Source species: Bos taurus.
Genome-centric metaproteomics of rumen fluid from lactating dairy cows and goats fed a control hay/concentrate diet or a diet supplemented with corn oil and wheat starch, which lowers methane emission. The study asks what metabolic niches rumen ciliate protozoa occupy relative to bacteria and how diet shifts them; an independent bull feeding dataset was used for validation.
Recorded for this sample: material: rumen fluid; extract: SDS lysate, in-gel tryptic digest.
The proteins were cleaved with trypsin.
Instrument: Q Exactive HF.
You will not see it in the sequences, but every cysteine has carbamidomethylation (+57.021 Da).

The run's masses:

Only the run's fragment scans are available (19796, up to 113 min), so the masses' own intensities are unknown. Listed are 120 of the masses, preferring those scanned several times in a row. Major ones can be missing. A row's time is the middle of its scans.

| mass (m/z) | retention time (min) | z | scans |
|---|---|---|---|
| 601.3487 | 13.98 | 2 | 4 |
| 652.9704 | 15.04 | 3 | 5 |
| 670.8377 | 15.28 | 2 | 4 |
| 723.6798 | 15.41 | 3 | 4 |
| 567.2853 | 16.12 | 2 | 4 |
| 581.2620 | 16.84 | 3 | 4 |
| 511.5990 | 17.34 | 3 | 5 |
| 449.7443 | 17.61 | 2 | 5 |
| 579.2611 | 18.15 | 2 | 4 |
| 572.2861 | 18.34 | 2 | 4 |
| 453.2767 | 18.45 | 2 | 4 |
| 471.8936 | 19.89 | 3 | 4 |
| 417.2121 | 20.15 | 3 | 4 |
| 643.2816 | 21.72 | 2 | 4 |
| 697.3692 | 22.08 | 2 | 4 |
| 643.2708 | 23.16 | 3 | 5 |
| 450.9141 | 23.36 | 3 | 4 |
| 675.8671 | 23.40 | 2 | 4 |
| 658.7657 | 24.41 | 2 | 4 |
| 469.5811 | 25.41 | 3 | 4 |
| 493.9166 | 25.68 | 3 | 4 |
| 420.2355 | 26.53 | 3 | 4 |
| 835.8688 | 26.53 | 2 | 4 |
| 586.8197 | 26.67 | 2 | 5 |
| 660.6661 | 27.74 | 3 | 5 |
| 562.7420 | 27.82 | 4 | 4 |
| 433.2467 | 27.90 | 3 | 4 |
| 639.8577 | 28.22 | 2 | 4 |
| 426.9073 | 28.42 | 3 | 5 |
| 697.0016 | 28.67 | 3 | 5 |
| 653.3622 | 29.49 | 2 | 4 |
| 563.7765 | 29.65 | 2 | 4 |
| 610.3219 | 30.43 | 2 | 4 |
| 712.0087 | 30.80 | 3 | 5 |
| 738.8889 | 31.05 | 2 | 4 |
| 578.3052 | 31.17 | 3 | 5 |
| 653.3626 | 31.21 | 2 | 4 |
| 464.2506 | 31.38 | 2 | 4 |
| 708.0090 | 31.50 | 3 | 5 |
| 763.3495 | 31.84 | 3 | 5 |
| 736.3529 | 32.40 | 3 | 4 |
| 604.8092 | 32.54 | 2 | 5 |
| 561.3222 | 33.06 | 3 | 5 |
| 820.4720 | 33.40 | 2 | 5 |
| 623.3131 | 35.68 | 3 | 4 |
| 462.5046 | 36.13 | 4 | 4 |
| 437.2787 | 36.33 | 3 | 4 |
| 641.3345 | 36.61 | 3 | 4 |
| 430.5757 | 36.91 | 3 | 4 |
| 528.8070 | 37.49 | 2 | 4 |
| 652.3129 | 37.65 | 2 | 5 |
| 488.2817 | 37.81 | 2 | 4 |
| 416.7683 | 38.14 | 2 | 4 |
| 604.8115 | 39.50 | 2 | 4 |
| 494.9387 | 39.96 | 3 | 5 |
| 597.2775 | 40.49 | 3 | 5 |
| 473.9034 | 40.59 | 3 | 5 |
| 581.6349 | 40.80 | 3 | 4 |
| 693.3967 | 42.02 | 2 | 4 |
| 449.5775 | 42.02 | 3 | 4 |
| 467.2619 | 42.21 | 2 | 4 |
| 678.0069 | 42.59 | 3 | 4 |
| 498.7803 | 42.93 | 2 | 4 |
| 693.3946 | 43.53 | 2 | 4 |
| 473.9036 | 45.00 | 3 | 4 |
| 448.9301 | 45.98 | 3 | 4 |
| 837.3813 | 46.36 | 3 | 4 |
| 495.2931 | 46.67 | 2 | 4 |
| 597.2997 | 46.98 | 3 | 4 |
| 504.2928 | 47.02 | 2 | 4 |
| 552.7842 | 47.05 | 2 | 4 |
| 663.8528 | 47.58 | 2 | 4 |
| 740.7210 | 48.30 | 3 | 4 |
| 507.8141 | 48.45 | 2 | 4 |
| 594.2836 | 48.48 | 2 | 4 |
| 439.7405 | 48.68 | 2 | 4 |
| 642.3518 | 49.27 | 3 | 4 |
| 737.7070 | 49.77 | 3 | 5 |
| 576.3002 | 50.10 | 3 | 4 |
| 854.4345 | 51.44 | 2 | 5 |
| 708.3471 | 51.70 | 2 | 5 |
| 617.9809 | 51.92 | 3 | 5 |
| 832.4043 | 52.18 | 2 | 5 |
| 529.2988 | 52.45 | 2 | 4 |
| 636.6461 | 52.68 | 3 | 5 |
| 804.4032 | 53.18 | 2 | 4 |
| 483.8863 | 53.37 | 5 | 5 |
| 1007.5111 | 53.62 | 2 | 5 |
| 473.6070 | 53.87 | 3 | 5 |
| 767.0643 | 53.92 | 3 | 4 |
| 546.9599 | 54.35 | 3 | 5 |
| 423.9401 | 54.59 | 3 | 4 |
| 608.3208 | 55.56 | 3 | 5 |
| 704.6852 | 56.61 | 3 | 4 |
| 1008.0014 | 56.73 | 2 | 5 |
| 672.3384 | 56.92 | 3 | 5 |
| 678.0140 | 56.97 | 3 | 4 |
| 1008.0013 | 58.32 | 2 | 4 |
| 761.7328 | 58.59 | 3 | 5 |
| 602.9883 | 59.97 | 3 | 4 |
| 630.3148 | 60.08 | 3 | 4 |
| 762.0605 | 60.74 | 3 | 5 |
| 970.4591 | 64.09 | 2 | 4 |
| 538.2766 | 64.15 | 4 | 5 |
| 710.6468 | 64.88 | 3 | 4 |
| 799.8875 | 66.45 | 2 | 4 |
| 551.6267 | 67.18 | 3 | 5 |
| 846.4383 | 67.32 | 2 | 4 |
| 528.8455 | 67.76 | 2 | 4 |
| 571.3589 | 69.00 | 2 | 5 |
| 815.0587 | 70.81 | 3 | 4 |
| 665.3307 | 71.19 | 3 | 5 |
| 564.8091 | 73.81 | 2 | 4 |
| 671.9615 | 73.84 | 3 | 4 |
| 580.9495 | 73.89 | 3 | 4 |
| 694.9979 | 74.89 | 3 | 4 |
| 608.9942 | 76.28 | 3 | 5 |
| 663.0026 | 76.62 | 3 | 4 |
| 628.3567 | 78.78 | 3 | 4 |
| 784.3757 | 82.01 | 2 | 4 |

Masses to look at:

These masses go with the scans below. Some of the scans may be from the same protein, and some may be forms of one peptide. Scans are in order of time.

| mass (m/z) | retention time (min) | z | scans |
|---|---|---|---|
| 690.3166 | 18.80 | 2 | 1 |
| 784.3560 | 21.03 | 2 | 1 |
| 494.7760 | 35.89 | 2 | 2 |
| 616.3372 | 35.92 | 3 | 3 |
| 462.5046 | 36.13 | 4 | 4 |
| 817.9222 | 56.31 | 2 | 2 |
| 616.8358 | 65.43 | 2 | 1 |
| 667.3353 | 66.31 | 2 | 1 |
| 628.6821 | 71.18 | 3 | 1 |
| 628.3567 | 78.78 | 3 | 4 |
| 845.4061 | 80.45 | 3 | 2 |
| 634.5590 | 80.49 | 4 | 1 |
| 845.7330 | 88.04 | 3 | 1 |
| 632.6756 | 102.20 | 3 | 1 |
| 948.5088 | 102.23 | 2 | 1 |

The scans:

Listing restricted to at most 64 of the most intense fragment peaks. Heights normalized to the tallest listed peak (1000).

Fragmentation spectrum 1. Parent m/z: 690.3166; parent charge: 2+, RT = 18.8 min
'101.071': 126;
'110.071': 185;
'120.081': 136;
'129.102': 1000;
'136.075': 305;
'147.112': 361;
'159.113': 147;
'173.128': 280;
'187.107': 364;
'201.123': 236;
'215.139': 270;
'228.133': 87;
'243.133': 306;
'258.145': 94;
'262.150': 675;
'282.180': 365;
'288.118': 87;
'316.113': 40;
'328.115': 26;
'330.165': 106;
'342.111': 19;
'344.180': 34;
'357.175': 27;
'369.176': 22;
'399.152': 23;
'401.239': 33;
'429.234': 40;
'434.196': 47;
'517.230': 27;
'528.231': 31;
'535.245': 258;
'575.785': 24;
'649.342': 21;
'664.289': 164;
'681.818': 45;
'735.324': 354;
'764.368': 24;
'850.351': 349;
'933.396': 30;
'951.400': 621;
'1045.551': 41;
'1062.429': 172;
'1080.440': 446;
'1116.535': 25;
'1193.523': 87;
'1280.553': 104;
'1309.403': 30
Sequences that fit:
1) VSIETDAETGDSR	confident
Source protein: Short palate, lung and nasal epithelium carcinoma-associated protein 2A (SPLUNC2A, P79124)
Peak labels: 262.150 y2, 434.196 y4, 535.245 y5, 664.289 y6, 735.324 y7, 850.351 y8, 951.400 y9, 1080.440 y10, 1193.523 y11, 1280.553 y12, 187.107 b2, 429.234 b4, 517.230 y5-H2O, 933.396 y9-H2O, 1062.429 y10-H2O, 282.180 b3-H2O, 159.113 a2, 401.239 a4, 173.128 internal SI-CO, 201.123 internal SI, 215.139 internal IE-CO, 243.133 internal IE, 288.118 internal TDA, 316.113 internal DAE, 330.165 internal SIE, 344.180 internal IET

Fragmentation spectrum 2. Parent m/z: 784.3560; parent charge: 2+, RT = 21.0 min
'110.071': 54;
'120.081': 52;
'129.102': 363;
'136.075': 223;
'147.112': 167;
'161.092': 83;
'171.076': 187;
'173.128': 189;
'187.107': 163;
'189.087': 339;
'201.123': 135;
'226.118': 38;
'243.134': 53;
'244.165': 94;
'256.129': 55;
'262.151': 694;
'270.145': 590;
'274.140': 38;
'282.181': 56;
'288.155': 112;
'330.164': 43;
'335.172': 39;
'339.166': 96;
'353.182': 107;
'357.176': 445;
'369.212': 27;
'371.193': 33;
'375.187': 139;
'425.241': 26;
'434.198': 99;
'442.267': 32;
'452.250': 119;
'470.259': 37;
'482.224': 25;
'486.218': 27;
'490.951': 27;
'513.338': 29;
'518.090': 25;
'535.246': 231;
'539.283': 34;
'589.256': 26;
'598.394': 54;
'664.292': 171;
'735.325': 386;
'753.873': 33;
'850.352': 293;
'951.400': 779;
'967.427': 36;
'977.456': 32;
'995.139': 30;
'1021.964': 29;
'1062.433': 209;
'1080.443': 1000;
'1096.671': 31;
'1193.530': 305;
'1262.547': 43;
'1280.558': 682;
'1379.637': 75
Compared with scan 1, the neutral mass is about 188.08 Da heavier. Shared peaks include scan 1's y5, y6, y7, y8, y9, y10, y11 and y12. Shifted by that mass: that scan's b2 to 375.187 (b4 here).
Sequences that fit:
1) TSVSIETDAETGDSR	confident
Source protein: Short palate, lung and nasal epithelium carcinoma-associated protein 2A (SPLUNC2A, P79124)
Peak labels: 262.151 y2, 434.198 y4, 535.246 y5, 664.292 y6, 735.325 y7, 850.352 y8, 951.400 y9, 1080.443 y10, 1193.530 y11, 1280.558 y12, 1379.637 y13, 189.087 b2, 288.155 b3, 375.187 b4, 1062.433 y10-H2O, 1262.547 y12-H2O, 171.076 b2-H2O, 270.145 b3-H2O, 357.176 b4-H2O, 470.259 b5-H2O, 161.092 a2, 173.128 internal SI-CO, 187.107 internal SV, 201.123 internal SI, 243.134 internal IE, 256.129 internal SVS-H2O, 274.140 internal SVS, 330.164 internal SIE

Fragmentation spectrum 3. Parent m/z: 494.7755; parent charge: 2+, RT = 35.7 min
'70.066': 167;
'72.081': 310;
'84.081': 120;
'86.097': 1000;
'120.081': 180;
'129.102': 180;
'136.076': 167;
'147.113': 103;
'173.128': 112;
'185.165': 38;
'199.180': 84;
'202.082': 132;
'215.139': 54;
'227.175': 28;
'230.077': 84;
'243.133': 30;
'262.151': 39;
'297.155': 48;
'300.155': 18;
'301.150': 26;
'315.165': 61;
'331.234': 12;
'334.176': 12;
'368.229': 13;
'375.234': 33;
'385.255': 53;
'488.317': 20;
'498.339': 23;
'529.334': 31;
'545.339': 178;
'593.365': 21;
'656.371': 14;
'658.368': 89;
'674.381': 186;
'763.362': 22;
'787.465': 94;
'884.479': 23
Sequences that fit:
1) NSLEGLISR	confident
Source protein: Short palate, lung and nasal epithelium carcinoma-associated protein 2A (SPLUNC2A, P79124)
Peak labels: 262.151 y2, 375.234 y3, 488.317 y4, 545.339 y5, 674.381 y6, 787.465 y7, 202.082 b2, 315.165 b3, 656.371 y6-H2O, 297.155 b3-H2O, 199.180 internal LI-CO, 215.139 internal LE-CO, 227.175 internal LI, 243.133 internal LE, 300.155 internal LEG, 86.097 Imm-L/I

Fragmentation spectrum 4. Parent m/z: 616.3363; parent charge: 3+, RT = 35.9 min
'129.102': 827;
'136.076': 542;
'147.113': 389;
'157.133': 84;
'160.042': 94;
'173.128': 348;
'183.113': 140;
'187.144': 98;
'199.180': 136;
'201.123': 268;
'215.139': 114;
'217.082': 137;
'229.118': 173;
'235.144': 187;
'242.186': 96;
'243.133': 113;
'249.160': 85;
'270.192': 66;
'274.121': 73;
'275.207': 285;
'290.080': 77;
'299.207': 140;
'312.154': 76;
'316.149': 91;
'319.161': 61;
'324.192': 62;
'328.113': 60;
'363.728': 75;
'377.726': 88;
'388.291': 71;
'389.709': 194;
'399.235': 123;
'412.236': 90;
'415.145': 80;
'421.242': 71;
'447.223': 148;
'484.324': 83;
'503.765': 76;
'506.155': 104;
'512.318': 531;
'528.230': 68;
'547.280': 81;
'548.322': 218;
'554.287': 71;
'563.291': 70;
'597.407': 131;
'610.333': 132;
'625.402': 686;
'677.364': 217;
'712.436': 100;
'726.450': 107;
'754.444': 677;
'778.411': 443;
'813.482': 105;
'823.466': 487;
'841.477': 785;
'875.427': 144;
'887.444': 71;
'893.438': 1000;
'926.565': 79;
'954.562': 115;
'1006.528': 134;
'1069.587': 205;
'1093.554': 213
Sequences that fit:
1) IRELLESLDTECIKK	confident
Source protein: Short palate, lung and nasal epithelium carcinoma-associated protein 2A (SPLUNC2A, P79124)
Peak labels: 147.113 y1, 275.207 y2, 388.291 y3, 548.322 y4, 677.364 y5, 778.411 y6, 389.709 y6^2, 893.438 y7, 447.223 y7^2, 1006.528 y8, 503.765 y8^2, 1093.554 y9, 547.280 y9^2, 270.192 b2, 399.235 b3, 512.318 b4, 625.402 b5, 754.444 b6, 377.726 b6^2, 841.477 b7, 421.242 b7^2, 954.562 b8, 1069.587 b9, 129.102 y1-H2O, 875.427 y7-H2O, 823.466 b7-H2O, 412.236 b7-H2O^2, 484.324 a4, 597.407 a5, 726.450 a6, 813.482 a7, 926.565 a8, 610.333 precursor-H2O^3, 173.128 internal SL-CO, 183.113 internal SL-H2O, 201.123 internal SL, 215.139 internal EL-CO, 217.082 internal ES, 229.118 internal LD, 242.186 internal IK, 243.133 internal EL, 274.121 internal CI, 290.080 internal EC, 316.149 internal SLD, 506.155 internal DTEC

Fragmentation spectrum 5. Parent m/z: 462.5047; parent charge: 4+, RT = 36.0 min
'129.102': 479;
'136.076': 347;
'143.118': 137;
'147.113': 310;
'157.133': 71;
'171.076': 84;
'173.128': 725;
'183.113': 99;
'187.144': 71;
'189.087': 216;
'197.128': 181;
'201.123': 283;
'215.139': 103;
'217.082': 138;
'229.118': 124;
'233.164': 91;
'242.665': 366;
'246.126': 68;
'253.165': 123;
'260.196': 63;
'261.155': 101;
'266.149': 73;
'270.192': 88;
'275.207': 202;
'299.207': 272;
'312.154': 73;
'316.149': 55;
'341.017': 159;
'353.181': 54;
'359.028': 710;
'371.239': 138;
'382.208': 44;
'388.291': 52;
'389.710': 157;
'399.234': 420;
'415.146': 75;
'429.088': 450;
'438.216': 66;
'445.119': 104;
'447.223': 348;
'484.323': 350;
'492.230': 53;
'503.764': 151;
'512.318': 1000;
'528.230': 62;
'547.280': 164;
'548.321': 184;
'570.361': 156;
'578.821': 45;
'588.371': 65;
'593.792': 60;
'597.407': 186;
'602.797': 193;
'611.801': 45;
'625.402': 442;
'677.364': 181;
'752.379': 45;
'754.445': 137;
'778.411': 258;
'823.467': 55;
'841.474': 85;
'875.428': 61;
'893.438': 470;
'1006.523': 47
The same neutral mass as scan 4, in a different charge state and at about the same time. Recurring here: that scan's y5, y6, y6^2, y7, y7^2, y8, y8^2 and y9^2.
Sequences that fit:
1) IRELLESLDTECIKK	confident
Source protein: Short palate, lung and nasal epithelium carcinoma-associated protein 2A (SPLUNC2A, P79124)
Peak labels: 147.113 y1, 275.207 y2, 388.291 y3, 548.321 y4, 677.364 y5, 778.411 y6, 389.710 y6^2, 893.438 y7, 447.223 y7^2, 1006.523 y8, 503.764 y8^2, 547.280 y9^2, 611.801 y10^2, 270.192 b2, 399.234 b3, 512.318 b4, 625.402 b5, 754.445 b6, 841.474 b7, 129.102 y1-H2O, 266.149 y4-NH3^2, 875.428 y7-H2O, 438.216 y7-H2O^2, 602.797 y10-H2O^2, 253.165 b2-NH3, 382.208 b3-NH3, 823.467 b7-H2O, 371.239 a3, 484.323 a4, 597.407 a5, 173.128 internal SL-CO, 183.113 internal SL-H2O, 189.087 internal ES-CO, 201.123 internal SL, 217.082 internal ES, 229.118 internal LD, 316.149 internal SLD

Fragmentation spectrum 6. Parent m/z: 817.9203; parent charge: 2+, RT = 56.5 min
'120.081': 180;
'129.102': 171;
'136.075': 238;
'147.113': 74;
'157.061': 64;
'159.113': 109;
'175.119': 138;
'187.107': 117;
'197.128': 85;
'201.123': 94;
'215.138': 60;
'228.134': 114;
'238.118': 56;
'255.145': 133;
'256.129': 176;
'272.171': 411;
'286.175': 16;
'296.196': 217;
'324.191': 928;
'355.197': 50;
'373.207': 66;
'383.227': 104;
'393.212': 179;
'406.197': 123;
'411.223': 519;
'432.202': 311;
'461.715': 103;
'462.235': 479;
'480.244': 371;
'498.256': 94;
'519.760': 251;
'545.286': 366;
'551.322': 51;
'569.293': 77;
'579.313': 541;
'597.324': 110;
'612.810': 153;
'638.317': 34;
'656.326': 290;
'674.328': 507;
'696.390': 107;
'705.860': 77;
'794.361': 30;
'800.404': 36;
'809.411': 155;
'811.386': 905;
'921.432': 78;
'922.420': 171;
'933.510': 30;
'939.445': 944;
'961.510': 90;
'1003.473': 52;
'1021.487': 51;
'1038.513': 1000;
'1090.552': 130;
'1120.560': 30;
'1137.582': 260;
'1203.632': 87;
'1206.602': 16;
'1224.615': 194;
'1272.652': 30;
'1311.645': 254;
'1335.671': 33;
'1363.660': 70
Sequences that fit:
1) (-17.03)-QLVSSVVQHELCPR	confident
Source protein: Short palate, lung and nasal epithelium carcinoma-associated protein 2A (SPLUNC2A, P79124)
Peak labels: 175.119 y1, 272.171 y2, 432.202 y3, 545.286 y4, 674.328 y5, 811.386 y6, 939.445 y7, 1038.513 y8, 519.760 y8^2, 1137.582 y9, 569.293 y9^2, 1224.615 y10, 612.810 y10^2, 1311.645 y11, 656.326 y11^2, 705.860 y12^2, 324.191 b3, 411.223 b4, 498.256 b5, 597.324 b6, 696.390 b7, 961.510 b9, 1090.552 b10, 1203.632 b11, 1363.660 b12, 255.145 y2-NH3, 794.361 y6-NH3, 921.432 y7-H2O, 922.420 y7-NH3, 461.715 y7-NH3^2, 1021.487 y8-NH3, 1120.560 y9-NH3, 1206.602 y10-H2O, 393.212 b4-H2O, 480.244 b5-H2O, 579.313 b6-H2O, 197.128 a2, 296.196 a3, 383.227 a4, 933.510 a9, 1335.671 a12, 809.411 precursor-NH3^2, 159.113 internal VS-CO, 187.107 internal VS, 228.134 internal VQ, 286.175 internal SVV, 373.207 internal VSSV

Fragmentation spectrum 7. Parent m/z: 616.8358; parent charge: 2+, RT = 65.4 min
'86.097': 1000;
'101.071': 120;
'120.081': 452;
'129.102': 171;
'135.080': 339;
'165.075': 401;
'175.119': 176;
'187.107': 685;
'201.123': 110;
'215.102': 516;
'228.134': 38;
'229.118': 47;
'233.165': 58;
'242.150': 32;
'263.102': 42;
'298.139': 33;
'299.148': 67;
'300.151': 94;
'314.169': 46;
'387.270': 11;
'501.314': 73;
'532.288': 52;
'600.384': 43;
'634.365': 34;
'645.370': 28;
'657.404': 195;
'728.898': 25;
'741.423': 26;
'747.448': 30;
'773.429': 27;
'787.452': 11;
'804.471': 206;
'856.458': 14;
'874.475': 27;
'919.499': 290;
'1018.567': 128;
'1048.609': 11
Sequences that fit:
1) DVVDFGVNLVR	confident
Source protein: Short palate, lung and nasal epithelium carcinoma-associated protein 2A (SPLUNC2A, P79124)
Peak labels: 175.119 y1, 387.270 y3, 501.314 y4, 600.384 y5, 657.404 y6, 804.471 y7, 919.499 y8, 1018.567 y9, 215.102 b2, 314.169 b3, 787.452 y7-NH3, 187.107 a2, 228.134 internal NL, 263.102 internal DF, 86.097 Imm-L/I, 120.081 Imm-F

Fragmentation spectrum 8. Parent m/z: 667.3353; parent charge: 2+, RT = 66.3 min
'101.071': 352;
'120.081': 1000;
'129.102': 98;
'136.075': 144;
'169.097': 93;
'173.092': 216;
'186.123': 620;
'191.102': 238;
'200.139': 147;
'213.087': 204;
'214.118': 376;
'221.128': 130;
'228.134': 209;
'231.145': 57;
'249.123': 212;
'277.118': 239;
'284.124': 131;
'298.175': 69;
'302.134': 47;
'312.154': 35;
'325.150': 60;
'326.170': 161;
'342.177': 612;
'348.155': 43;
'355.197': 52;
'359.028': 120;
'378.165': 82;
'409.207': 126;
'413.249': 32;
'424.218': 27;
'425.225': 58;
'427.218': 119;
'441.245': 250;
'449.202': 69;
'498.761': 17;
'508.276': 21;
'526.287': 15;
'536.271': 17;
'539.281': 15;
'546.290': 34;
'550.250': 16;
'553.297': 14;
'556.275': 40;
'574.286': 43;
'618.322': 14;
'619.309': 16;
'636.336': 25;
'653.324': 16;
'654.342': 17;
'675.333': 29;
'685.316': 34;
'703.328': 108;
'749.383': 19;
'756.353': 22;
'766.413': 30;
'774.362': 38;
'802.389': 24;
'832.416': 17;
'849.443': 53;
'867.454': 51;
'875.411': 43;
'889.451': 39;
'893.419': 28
Sequences that fit:
1) NVQVPDITFEAT	confident
Source protein: Short palate, lung and nasal epithelium carcinoma-associated protein 2A (SPLUNC2A, P79124) (or a close relative)
Peak labels: 191.102 y2, 893.419 y8, 214.118 b2, 342.177 b3, 441.245 b4, 653.324 b6, 766.413 b7, 867.454 b8, 173.092 y2-H2O, 302.134 y3-H2O, 449.202 y4-H2O, 550.250 y5-H2O, 875.411 y8-H2O, 325.150 b3-NH3, 424.218 b4-NH3, 749.383 b7-NH3, 849.443 b8-H2O, 186.123 a2, 413.249 a4, 200.139 internal VQ-CO, 213.087 internal PD, 221.128 internal TF-CO, 228.134 internal VQ, 249.123 internal TF, 277.118 internal FE, 312.154 internal VPD, 326.170 internal PDI, 348.155 internal FEA, 378.165 internal TFE, 427.218 internal PDIT, 574.286 internal PDITF, 703.328 internal PDITFE, 101.071 Imm-Q, 120.081 Imm-F

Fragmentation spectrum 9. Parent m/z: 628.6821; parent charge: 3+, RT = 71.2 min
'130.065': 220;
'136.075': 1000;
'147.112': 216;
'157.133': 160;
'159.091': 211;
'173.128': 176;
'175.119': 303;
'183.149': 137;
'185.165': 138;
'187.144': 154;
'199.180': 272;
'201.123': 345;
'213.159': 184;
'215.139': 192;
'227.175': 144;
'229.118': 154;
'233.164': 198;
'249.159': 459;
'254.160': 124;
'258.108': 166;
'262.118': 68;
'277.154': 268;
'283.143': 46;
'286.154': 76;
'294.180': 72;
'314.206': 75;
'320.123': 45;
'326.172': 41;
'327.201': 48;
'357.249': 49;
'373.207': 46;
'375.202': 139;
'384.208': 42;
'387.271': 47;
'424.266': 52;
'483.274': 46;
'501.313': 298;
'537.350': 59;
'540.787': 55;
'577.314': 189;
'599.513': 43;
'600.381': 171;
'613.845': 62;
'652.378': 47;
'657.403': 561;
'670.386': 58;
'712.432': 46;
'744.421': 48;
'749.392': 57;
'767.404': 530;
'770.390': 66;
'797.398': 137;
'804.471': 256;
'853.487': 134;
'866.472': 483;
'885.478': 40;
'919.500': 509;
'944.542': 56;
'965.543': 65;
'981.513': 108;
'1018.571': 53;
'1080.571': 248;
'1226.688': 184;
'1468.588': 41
Relative to scan 7, this peptide measures about 651.37 Da heavier. Shared peaks include that scan's y1, y3, y4, y5, y6, y7, y8 and y9. Moved by the same mass: that scan's b2 to 866.472 (b8 here), b3 to 965.543 (b9 here).
Sequences that fit:
1) RPGLLN(+0.98)DVVDFGVNLVR	confident
Source protein: Short palate, lung and nasal epithelium carcinoma-associated protein 2A (SPLUNC2A, P79124)
Peak labels: 175.119 y1, 387.271 y3, 501.313 y4, 600.381 y5, 657.403 y6, 804.471 y7, 919.500 y8, 1018.571 y9, 254.160 b2, 424.266 b4, 537.350 b5, 652.378 b6, 767.404 b7, 384.208 b7^2, 866.472 b8, 965.543 b9, 483.274 b9^2, 1080.571 b10, 540.787 b10^2, 749.392 b14^2, 375.202 b7-H2O^2, 320.123 internal DFG, 327.201 internal VNL

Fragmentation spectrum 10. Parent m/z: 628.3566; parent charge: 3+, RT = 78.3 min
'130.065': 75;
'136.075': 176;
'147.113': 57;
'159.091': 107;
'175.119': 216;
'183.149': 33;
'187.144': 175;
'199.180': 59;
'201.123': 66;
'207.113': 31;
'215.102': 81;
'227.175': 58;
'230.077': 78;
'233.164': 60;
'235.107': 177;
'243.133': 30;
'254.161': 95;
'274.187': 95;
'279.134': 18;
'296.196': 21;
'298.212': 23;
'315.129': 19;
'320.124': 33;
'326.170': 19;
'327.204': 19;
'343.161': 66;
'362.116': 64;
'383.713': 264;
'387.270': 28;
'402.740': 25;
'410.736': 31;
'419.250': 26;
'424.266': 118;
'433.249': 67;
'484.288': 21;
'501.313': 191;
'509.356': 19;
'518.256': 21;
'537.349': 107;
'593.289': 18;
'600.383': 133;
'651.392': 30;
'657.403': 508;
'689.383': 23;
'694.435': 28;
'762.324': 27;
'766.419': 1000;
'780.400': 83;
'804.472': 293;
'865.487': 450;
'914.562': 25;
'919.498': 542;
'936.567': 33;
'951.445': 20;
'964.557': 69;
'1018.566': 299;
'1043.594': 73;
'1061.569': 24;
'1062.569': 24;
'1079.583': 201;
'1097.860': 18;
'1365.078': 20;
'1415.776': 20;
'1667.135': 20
Compared with scan 9, the neutral mass is about 0.98 Da lighter. Shared peaks include scan 9's y1, y3, y4, y5, y6, y7, y8 and y9. Moved by the same mass, divided by the ion's charge: scan 9's b6 to 651.392, b7 to 766.419, b7^2 to 383.713, b8 to 865.487, b9 to 964.557.
Sequences that fit:
1) RPGLLNDVVDFGVNLVR	confident
Source protein: Short palate, lung and nasal epithelium carcinoma-associated protein 2A (SPLUNC2A, P79124)
Peak labels: 175.119 y1, 274.187 y2, 387.270 y3, 501.313 y4, 600.383 y5, 657.403 y6, 804.472 y7, 402.740 y7^2, 919.498 y8, 1018.566 y9, 254.161 b2, 424.266 b4, 537.349 b5, 651.392 b6, 766.419 b7, 383.713 b7^2, 865.487 b8, 433.249 b8^2, 964.557 b9, 1079.583 b10, 484.288 y4-NH3, 1061.569 b10-H2O, 509.356 a5, 936.567 a9, 199.180 internal LL-CO, 215.102 internal DV, 227.175 internal LL, 230.077 internal ND, 320.124 internal DFG, 327.204 internal VNL, 343.161 internal LND, 1062.569 b10-H2O iso1

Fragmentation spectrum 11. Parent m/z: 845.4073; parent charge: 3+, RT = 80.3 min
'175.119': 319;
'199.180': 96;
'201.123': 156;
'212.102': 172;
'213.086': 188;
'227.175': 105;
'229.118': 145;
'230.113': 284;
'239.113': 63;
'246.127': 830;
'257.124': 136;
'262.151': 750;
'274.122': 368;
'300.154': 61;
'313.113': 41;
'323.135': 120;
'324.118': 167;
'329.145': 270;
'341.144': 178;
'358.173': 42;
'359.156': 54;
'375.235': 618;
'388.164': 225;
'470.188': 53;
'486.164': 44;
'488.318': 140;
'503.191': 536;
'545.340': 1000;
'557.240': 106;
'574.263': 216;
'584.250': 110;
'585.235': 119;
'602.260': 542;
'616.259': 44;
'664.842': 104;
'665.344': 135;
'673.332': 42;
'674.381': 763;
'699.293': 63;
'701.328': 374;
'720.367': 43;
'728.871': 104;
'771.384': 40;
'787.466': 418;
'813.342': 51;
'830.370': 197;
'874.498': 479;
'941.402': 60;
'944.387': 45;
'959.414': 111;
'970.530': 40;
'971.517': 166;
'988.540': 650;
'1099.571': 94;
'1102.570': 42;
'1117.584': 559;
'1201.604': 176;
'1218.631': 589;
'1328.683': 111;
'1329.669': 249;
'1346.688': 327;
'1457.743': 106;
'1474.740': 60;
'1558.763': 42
Relative to scan 3, the neutral mass is about 1545.66 Da heavier. Recurring here: that scan's y2, y3, y4, y5, y6 and y7.
Sequences that fit:
1) CLNDVVEETQQTENSLEGLISR	confident
Source protein: Short palate, lung and nasal epithelium carcinoma-associated protein 2A (SPLUNC2A, P79124)
Peak labels: 175.119 y1, 262.151 y2, 375.235 y3, 488.318 y4, 545.340 y5, 674.381 y6, 787.466 y7, 874.498 y8, 988.540 y9, 1117.584 y10, 1218.631 y11, 1346.688 y12, 1474.740 y13, 274.122 b2, 388.164 b3, 503.191 b4, 602.260 b5, 701.328 b6, 830.370 b7, 959.414 b8, 970.530 y9-H2O, 971.517 y9-NH3, 1099.571 y10-H2O, 1201.604 y11-NH3, 1328.683 y12-H2O, 1329.669 y12-NH3, 664.842 y12-H2O^2, 728.871 y13-H2O^2, 1558.763 y14-NH3, 486.164 b4-NH3, 584.250 b5-H2O, 585.235 b5-NH3, 813.342 b7-NH3, 941.402 b8-H2O, 246.127 a2, 574.263 a5, 673.332 a6, 199.180 internal LI-CO, 201.123 internal SL, 212.102 internal TQ-H2O, 227.175 internal LI, 229.118 internal VE, 230.113 internal TQ, 257.124 internal QQ, 300.154 internal LEG, 329.145 internal NDV, 341.144 internal ETQ-H2O, 358.173 internal TQQ, 359.156 internal ETQ, 665.344 y12-H2O^2 iso1

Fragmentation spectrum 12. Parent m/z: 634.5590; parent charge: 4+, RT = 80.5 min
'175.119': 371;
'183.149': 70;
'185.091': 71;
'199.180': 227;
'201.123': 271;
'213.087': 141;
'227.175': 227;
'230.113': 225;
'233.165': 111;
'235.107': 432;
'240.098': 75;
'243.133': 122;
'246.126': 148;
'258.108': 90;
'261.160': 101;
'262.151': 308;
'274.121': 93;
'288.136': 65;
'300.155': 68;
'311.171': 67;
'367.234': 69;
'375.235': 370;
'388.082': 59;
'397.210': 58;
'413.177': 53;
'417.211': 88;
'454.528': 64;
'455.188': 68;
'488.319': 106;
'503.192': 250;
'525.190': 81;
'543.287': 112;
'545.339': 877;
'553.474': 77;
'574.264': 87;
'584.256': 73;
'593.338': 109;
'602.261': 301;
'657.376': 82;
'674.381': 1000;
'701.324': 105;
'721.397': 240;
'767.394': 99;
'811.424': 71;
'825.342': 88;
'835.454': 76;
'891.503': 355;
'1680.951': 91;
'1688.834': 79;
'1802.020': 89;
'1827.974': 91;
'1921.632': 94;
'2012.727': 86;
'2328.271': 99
Sequences that fit:
1) CLNDVVEETQQTENSLEGLISR isolated at M+1	probable
Source protein: Short palate, lung and nasal epithelium carcinoma-associated protein 2A (SPLUNC2A, P79124)
Peak labels: 175.119 y1, 262.151 y2, 375.235 y3, 488.319 y4, 545.339 y5, 674.381 y6, 274.121 b2, 503.192 b4, 602.261 b5, 701.324 b6, 246.126 a2, 574.264 a5, 199.180 internal LI-CO, 201.123 internal SL, 227.175 internal LI, 230.113 internal TQ, 243.133 internal LE, 300.155 internal LEG

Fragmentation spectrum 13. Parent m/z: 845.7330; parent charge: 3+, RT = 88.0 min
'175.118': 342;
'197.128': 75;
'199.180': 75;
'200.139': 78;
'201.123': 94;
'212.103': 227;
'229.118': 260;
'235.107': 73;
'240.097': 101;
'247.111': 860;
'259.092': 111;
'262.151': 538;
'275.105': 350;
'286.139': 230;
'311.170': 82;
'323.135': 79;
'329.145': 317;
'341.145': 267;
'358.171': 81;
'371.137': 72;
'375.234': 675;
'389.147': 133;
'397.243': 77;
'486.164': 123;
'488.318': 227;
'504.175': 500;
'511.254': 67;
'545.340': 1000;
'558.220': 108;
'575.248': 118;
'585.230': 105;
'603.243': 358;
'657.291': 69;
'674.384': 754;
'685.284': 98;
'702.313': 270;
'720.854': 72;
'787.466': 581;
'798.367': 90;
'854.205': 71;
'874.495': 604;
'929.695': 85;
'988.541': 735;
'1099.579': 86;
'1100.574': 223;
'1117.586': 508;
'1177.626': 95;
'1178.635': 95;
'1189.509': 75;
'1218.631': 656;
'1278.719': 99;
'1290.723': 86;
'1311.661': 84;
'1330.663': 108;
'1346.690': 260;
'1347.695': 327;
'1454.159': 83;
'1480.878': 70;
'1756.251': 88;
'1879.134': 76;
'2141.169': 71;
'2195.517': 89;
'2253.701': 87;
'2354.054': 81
Against scan 11, this peptide measures about 0.98 Da heavier. The peaks in common include that scan's y5, y6, y7, y8, y9, y10, y11 and y12. Moved by the same mass: scan 11's b3 to 389.147, b4 to 504.175, b5 to 603.243, b6 to 702.313.
Sequences that fit:
1) CLN(+0.98)DVVEETQQTENSLEGLISR	likely
Source protein: Short palate, lung and nasal epithelium carcinoma-associated protein 2A (SPLUNC2A, P79124), if the peptide is right
Peak labels: 175.118 y1, 262.151 y2, 375.234 y3, 488.318 y4, 545.340 y5, 674.384 y6, 787.466 y7, 874.495 y8, 988.541 y9, 1117.586 y10, 1218.631 y11, 1346.690 y12, 389.147 b3, 504.175 b4, 603.243 b5, 702.313 b6, 1189.509 b10, 1099.579 y10-H2O, 371.137 b3-H2O, 486.164 b4-H2O, 585.230 b5-H2O, 685.284 b6-NH3, 575.248 a5, 201.123 internal SL, 229.118 internal LN(+0.98), 259.092 internal EE, 358.171 internal TQQ, 1347.695 y12 iso1

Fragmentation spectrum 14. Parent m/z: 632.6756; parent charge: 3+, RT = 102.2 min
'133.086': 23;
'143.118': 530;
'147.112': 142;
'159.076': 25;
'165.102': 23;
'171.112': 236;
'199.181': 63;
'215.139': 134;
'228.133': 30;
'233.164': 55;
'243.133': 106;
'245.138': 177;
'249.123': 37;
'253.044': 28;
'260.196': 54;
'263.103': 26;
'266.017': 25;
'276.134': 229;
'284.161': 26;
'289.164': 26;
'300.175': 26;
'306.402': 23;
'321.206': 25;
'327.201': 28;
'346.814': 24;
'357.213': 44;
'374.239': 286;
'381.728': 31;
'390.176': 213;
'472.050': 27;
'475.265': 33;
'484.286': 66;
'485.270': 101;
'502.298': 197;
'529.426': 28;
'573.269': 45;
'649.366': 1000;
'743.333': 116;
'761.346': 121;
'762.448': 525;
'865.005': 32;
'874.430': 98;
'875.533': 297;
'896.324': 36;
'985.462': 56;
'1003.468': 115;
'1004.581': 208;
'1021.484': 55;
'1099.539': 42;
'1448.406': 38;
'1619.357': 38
Sequences that fit:
1) GLGTFDSTIEIIFQNLK	confident
Source protein: Short palate, lung and nasal epithelium carcinoma-associated protein 2A (SPLUNC2A, P79124)
Peak labels: 147.112 y1, 260.196 y2, 374.239 y3, 502.298 y4, 649.366 y5, 762.448 y6, 381.728 y6^2, 875.533 y7, 1004.581 y8, 171.112 b2, 228.133 b3, 1021.484 b10, 357.213 y3-NH3, 484.286 y4-H2O, 485.270 y4-NH3, 573.269 b6-H2O, 761.346 b8-H2O, 874.430 b9-H2O, 1003.468 b10-H2O, 143.118 a2, 159.076 internal GT, 215.139 internal TI, 243.133 internal IE, 249.123 internal TF, 263.103 internal FD, 276.134 internal FQ, 390.176 internal FQN

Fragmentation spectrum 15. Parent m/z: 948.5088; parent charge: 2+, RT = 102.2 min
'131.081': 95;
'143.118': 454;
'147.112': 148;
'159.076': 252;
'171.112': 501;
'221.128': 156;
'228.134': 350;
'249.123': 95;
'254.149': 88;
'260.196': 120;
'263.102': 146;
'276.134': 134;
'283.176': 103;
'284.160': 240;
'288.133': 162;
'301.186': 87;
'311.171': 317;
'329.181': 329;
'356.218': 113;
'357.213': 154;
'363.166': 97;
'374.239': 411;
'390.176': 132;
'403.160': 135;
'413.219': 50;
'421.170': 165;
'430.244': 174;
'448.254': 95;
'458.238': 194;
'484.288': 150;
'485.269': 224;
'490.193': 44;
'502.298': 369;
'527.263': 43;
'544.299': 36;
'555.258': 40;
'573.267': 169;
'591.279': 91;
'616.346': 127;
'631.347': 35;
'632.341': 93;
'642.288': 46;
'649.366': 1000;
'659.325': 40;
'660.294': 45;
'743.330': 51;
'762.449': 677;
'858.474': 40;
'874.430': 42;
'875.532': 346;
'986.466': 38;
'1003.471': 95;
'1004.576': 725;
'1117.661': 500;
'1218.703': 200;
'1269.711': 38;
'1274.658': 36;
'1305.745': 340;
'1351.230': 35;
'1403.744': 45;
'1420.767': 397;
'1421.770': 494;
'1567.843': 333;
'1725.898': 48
The same neutral mass as scan 14, in a different charge state and at about the same time. Shared peaks include scan 14's y1, y2, y3, y4, y5, y6, y7 and y8.
Sequences that fit:
1) GLGTFDSTIEIIFQNLK	confident
Source protein: Short palate, lung and nasal epithelium carcinoma-associated protein 2A (SPLUNC2A, P79124)
Peak labels: 147.112 y1, 260.196 y2, 374.239 y3, 502.298 y4, 649.366 y5, 762.449 y6, 875.532 y7, 1004.576 y8, 1117.661 y9, 1218.703 y10, 1305.745 y11, 1420.767 y12, 1567.843 y13, 1725.898 y15, 171.112 b2, 228.134 b3, 329.181 b4, 591.279 b6, 357.213 y3-NH3, 484.288 y4-H2O, 485.269 y4-NH3, 632.341 y5-NH3, 1403.744 y12-NH3, 311.171 b4-H2O, 458.238 b5-H2O, 573.267 b6-H2O, 660.294 b7-H2O, 874.430 b9-H2O, 1003.471 b10-H2O, 143.118 a2, 301.186 a4, 131.081 internal GT-CO, 159.076 internal GT, 221.128 internal TF-CO, 249.123 internal TF, 263.102 internal FD, 276.134 internal FQ, 356.218 internal IEI, 390.176 internal FQN, 421.170 internal GTFD, 1421.770 y12 iso1

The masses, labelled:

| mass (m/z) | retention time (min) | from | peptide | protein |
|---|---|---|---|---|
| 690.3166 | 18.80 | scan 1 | VSIETDAETGDSR | SPLUNC2A |
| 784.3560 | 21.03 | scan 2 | TSVSIETDAETGDSR | SPLUNC2A |
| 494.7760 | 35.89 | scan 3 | NSLEGLISR | SPLUNC2A |
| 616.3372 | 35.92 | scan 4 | IRELLESLDTECIKK | SPLUNC2A |
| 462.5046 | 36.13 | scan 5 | IRELLESLDTECIKK | SPLUNC2A |
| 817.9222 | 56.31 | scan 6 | (-17.03)-QLVSSVVQHELCPR | SPLUNC2A |
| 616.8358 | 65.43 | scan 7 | DVVDFGVNLVR | SPLUNC2A |
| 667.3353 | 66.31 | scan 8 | NVQVPDITFEAT | SPLUNC2A (or a close relative) |
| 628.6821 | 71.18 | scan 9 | RPGLLN(+0.98)DVVDFGVNLVR | SPLUNC2A |
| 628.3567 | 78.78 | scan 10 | RPGLLNDVVDFGVNLVR | SPLUNC2A |
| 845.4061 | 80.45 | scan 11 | CLNDVVEETQQTENSLEGLISR | SPLUNC2A |
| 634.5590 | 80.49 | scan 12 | CLNDVVEETQQTENSLEGLISR isolated at M+1 | SPLUNC2A |
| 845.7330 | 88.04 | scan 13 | CLN(+0.98)DVVEETQQTENSLEGLISR (uncertain) | SPLUNC2A, if the peptide is right |
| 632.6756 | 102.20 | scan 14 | GLGTFDSTIEIIFQNLK | SPLUNC2A |
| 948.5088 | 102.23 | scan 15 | GLGTFDSTIEIIFQNLK | SPLUNC2A |

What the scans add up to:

- Scans 1, 2, 3, 4, 5, 6, 7, 8, 9, 10, 11, 12, 14 and 15: 10 peptides of Short palate, lung and nasal epithelium carcinoma-associated protein 2A (SPLUNC2A, P79124). These scans cover residues 40-56, 63-84, 99-110, 146-160 and 181-226 of its 239 residues. 1 of the peptides could also come from a close relative. Scan 13 may belong here too.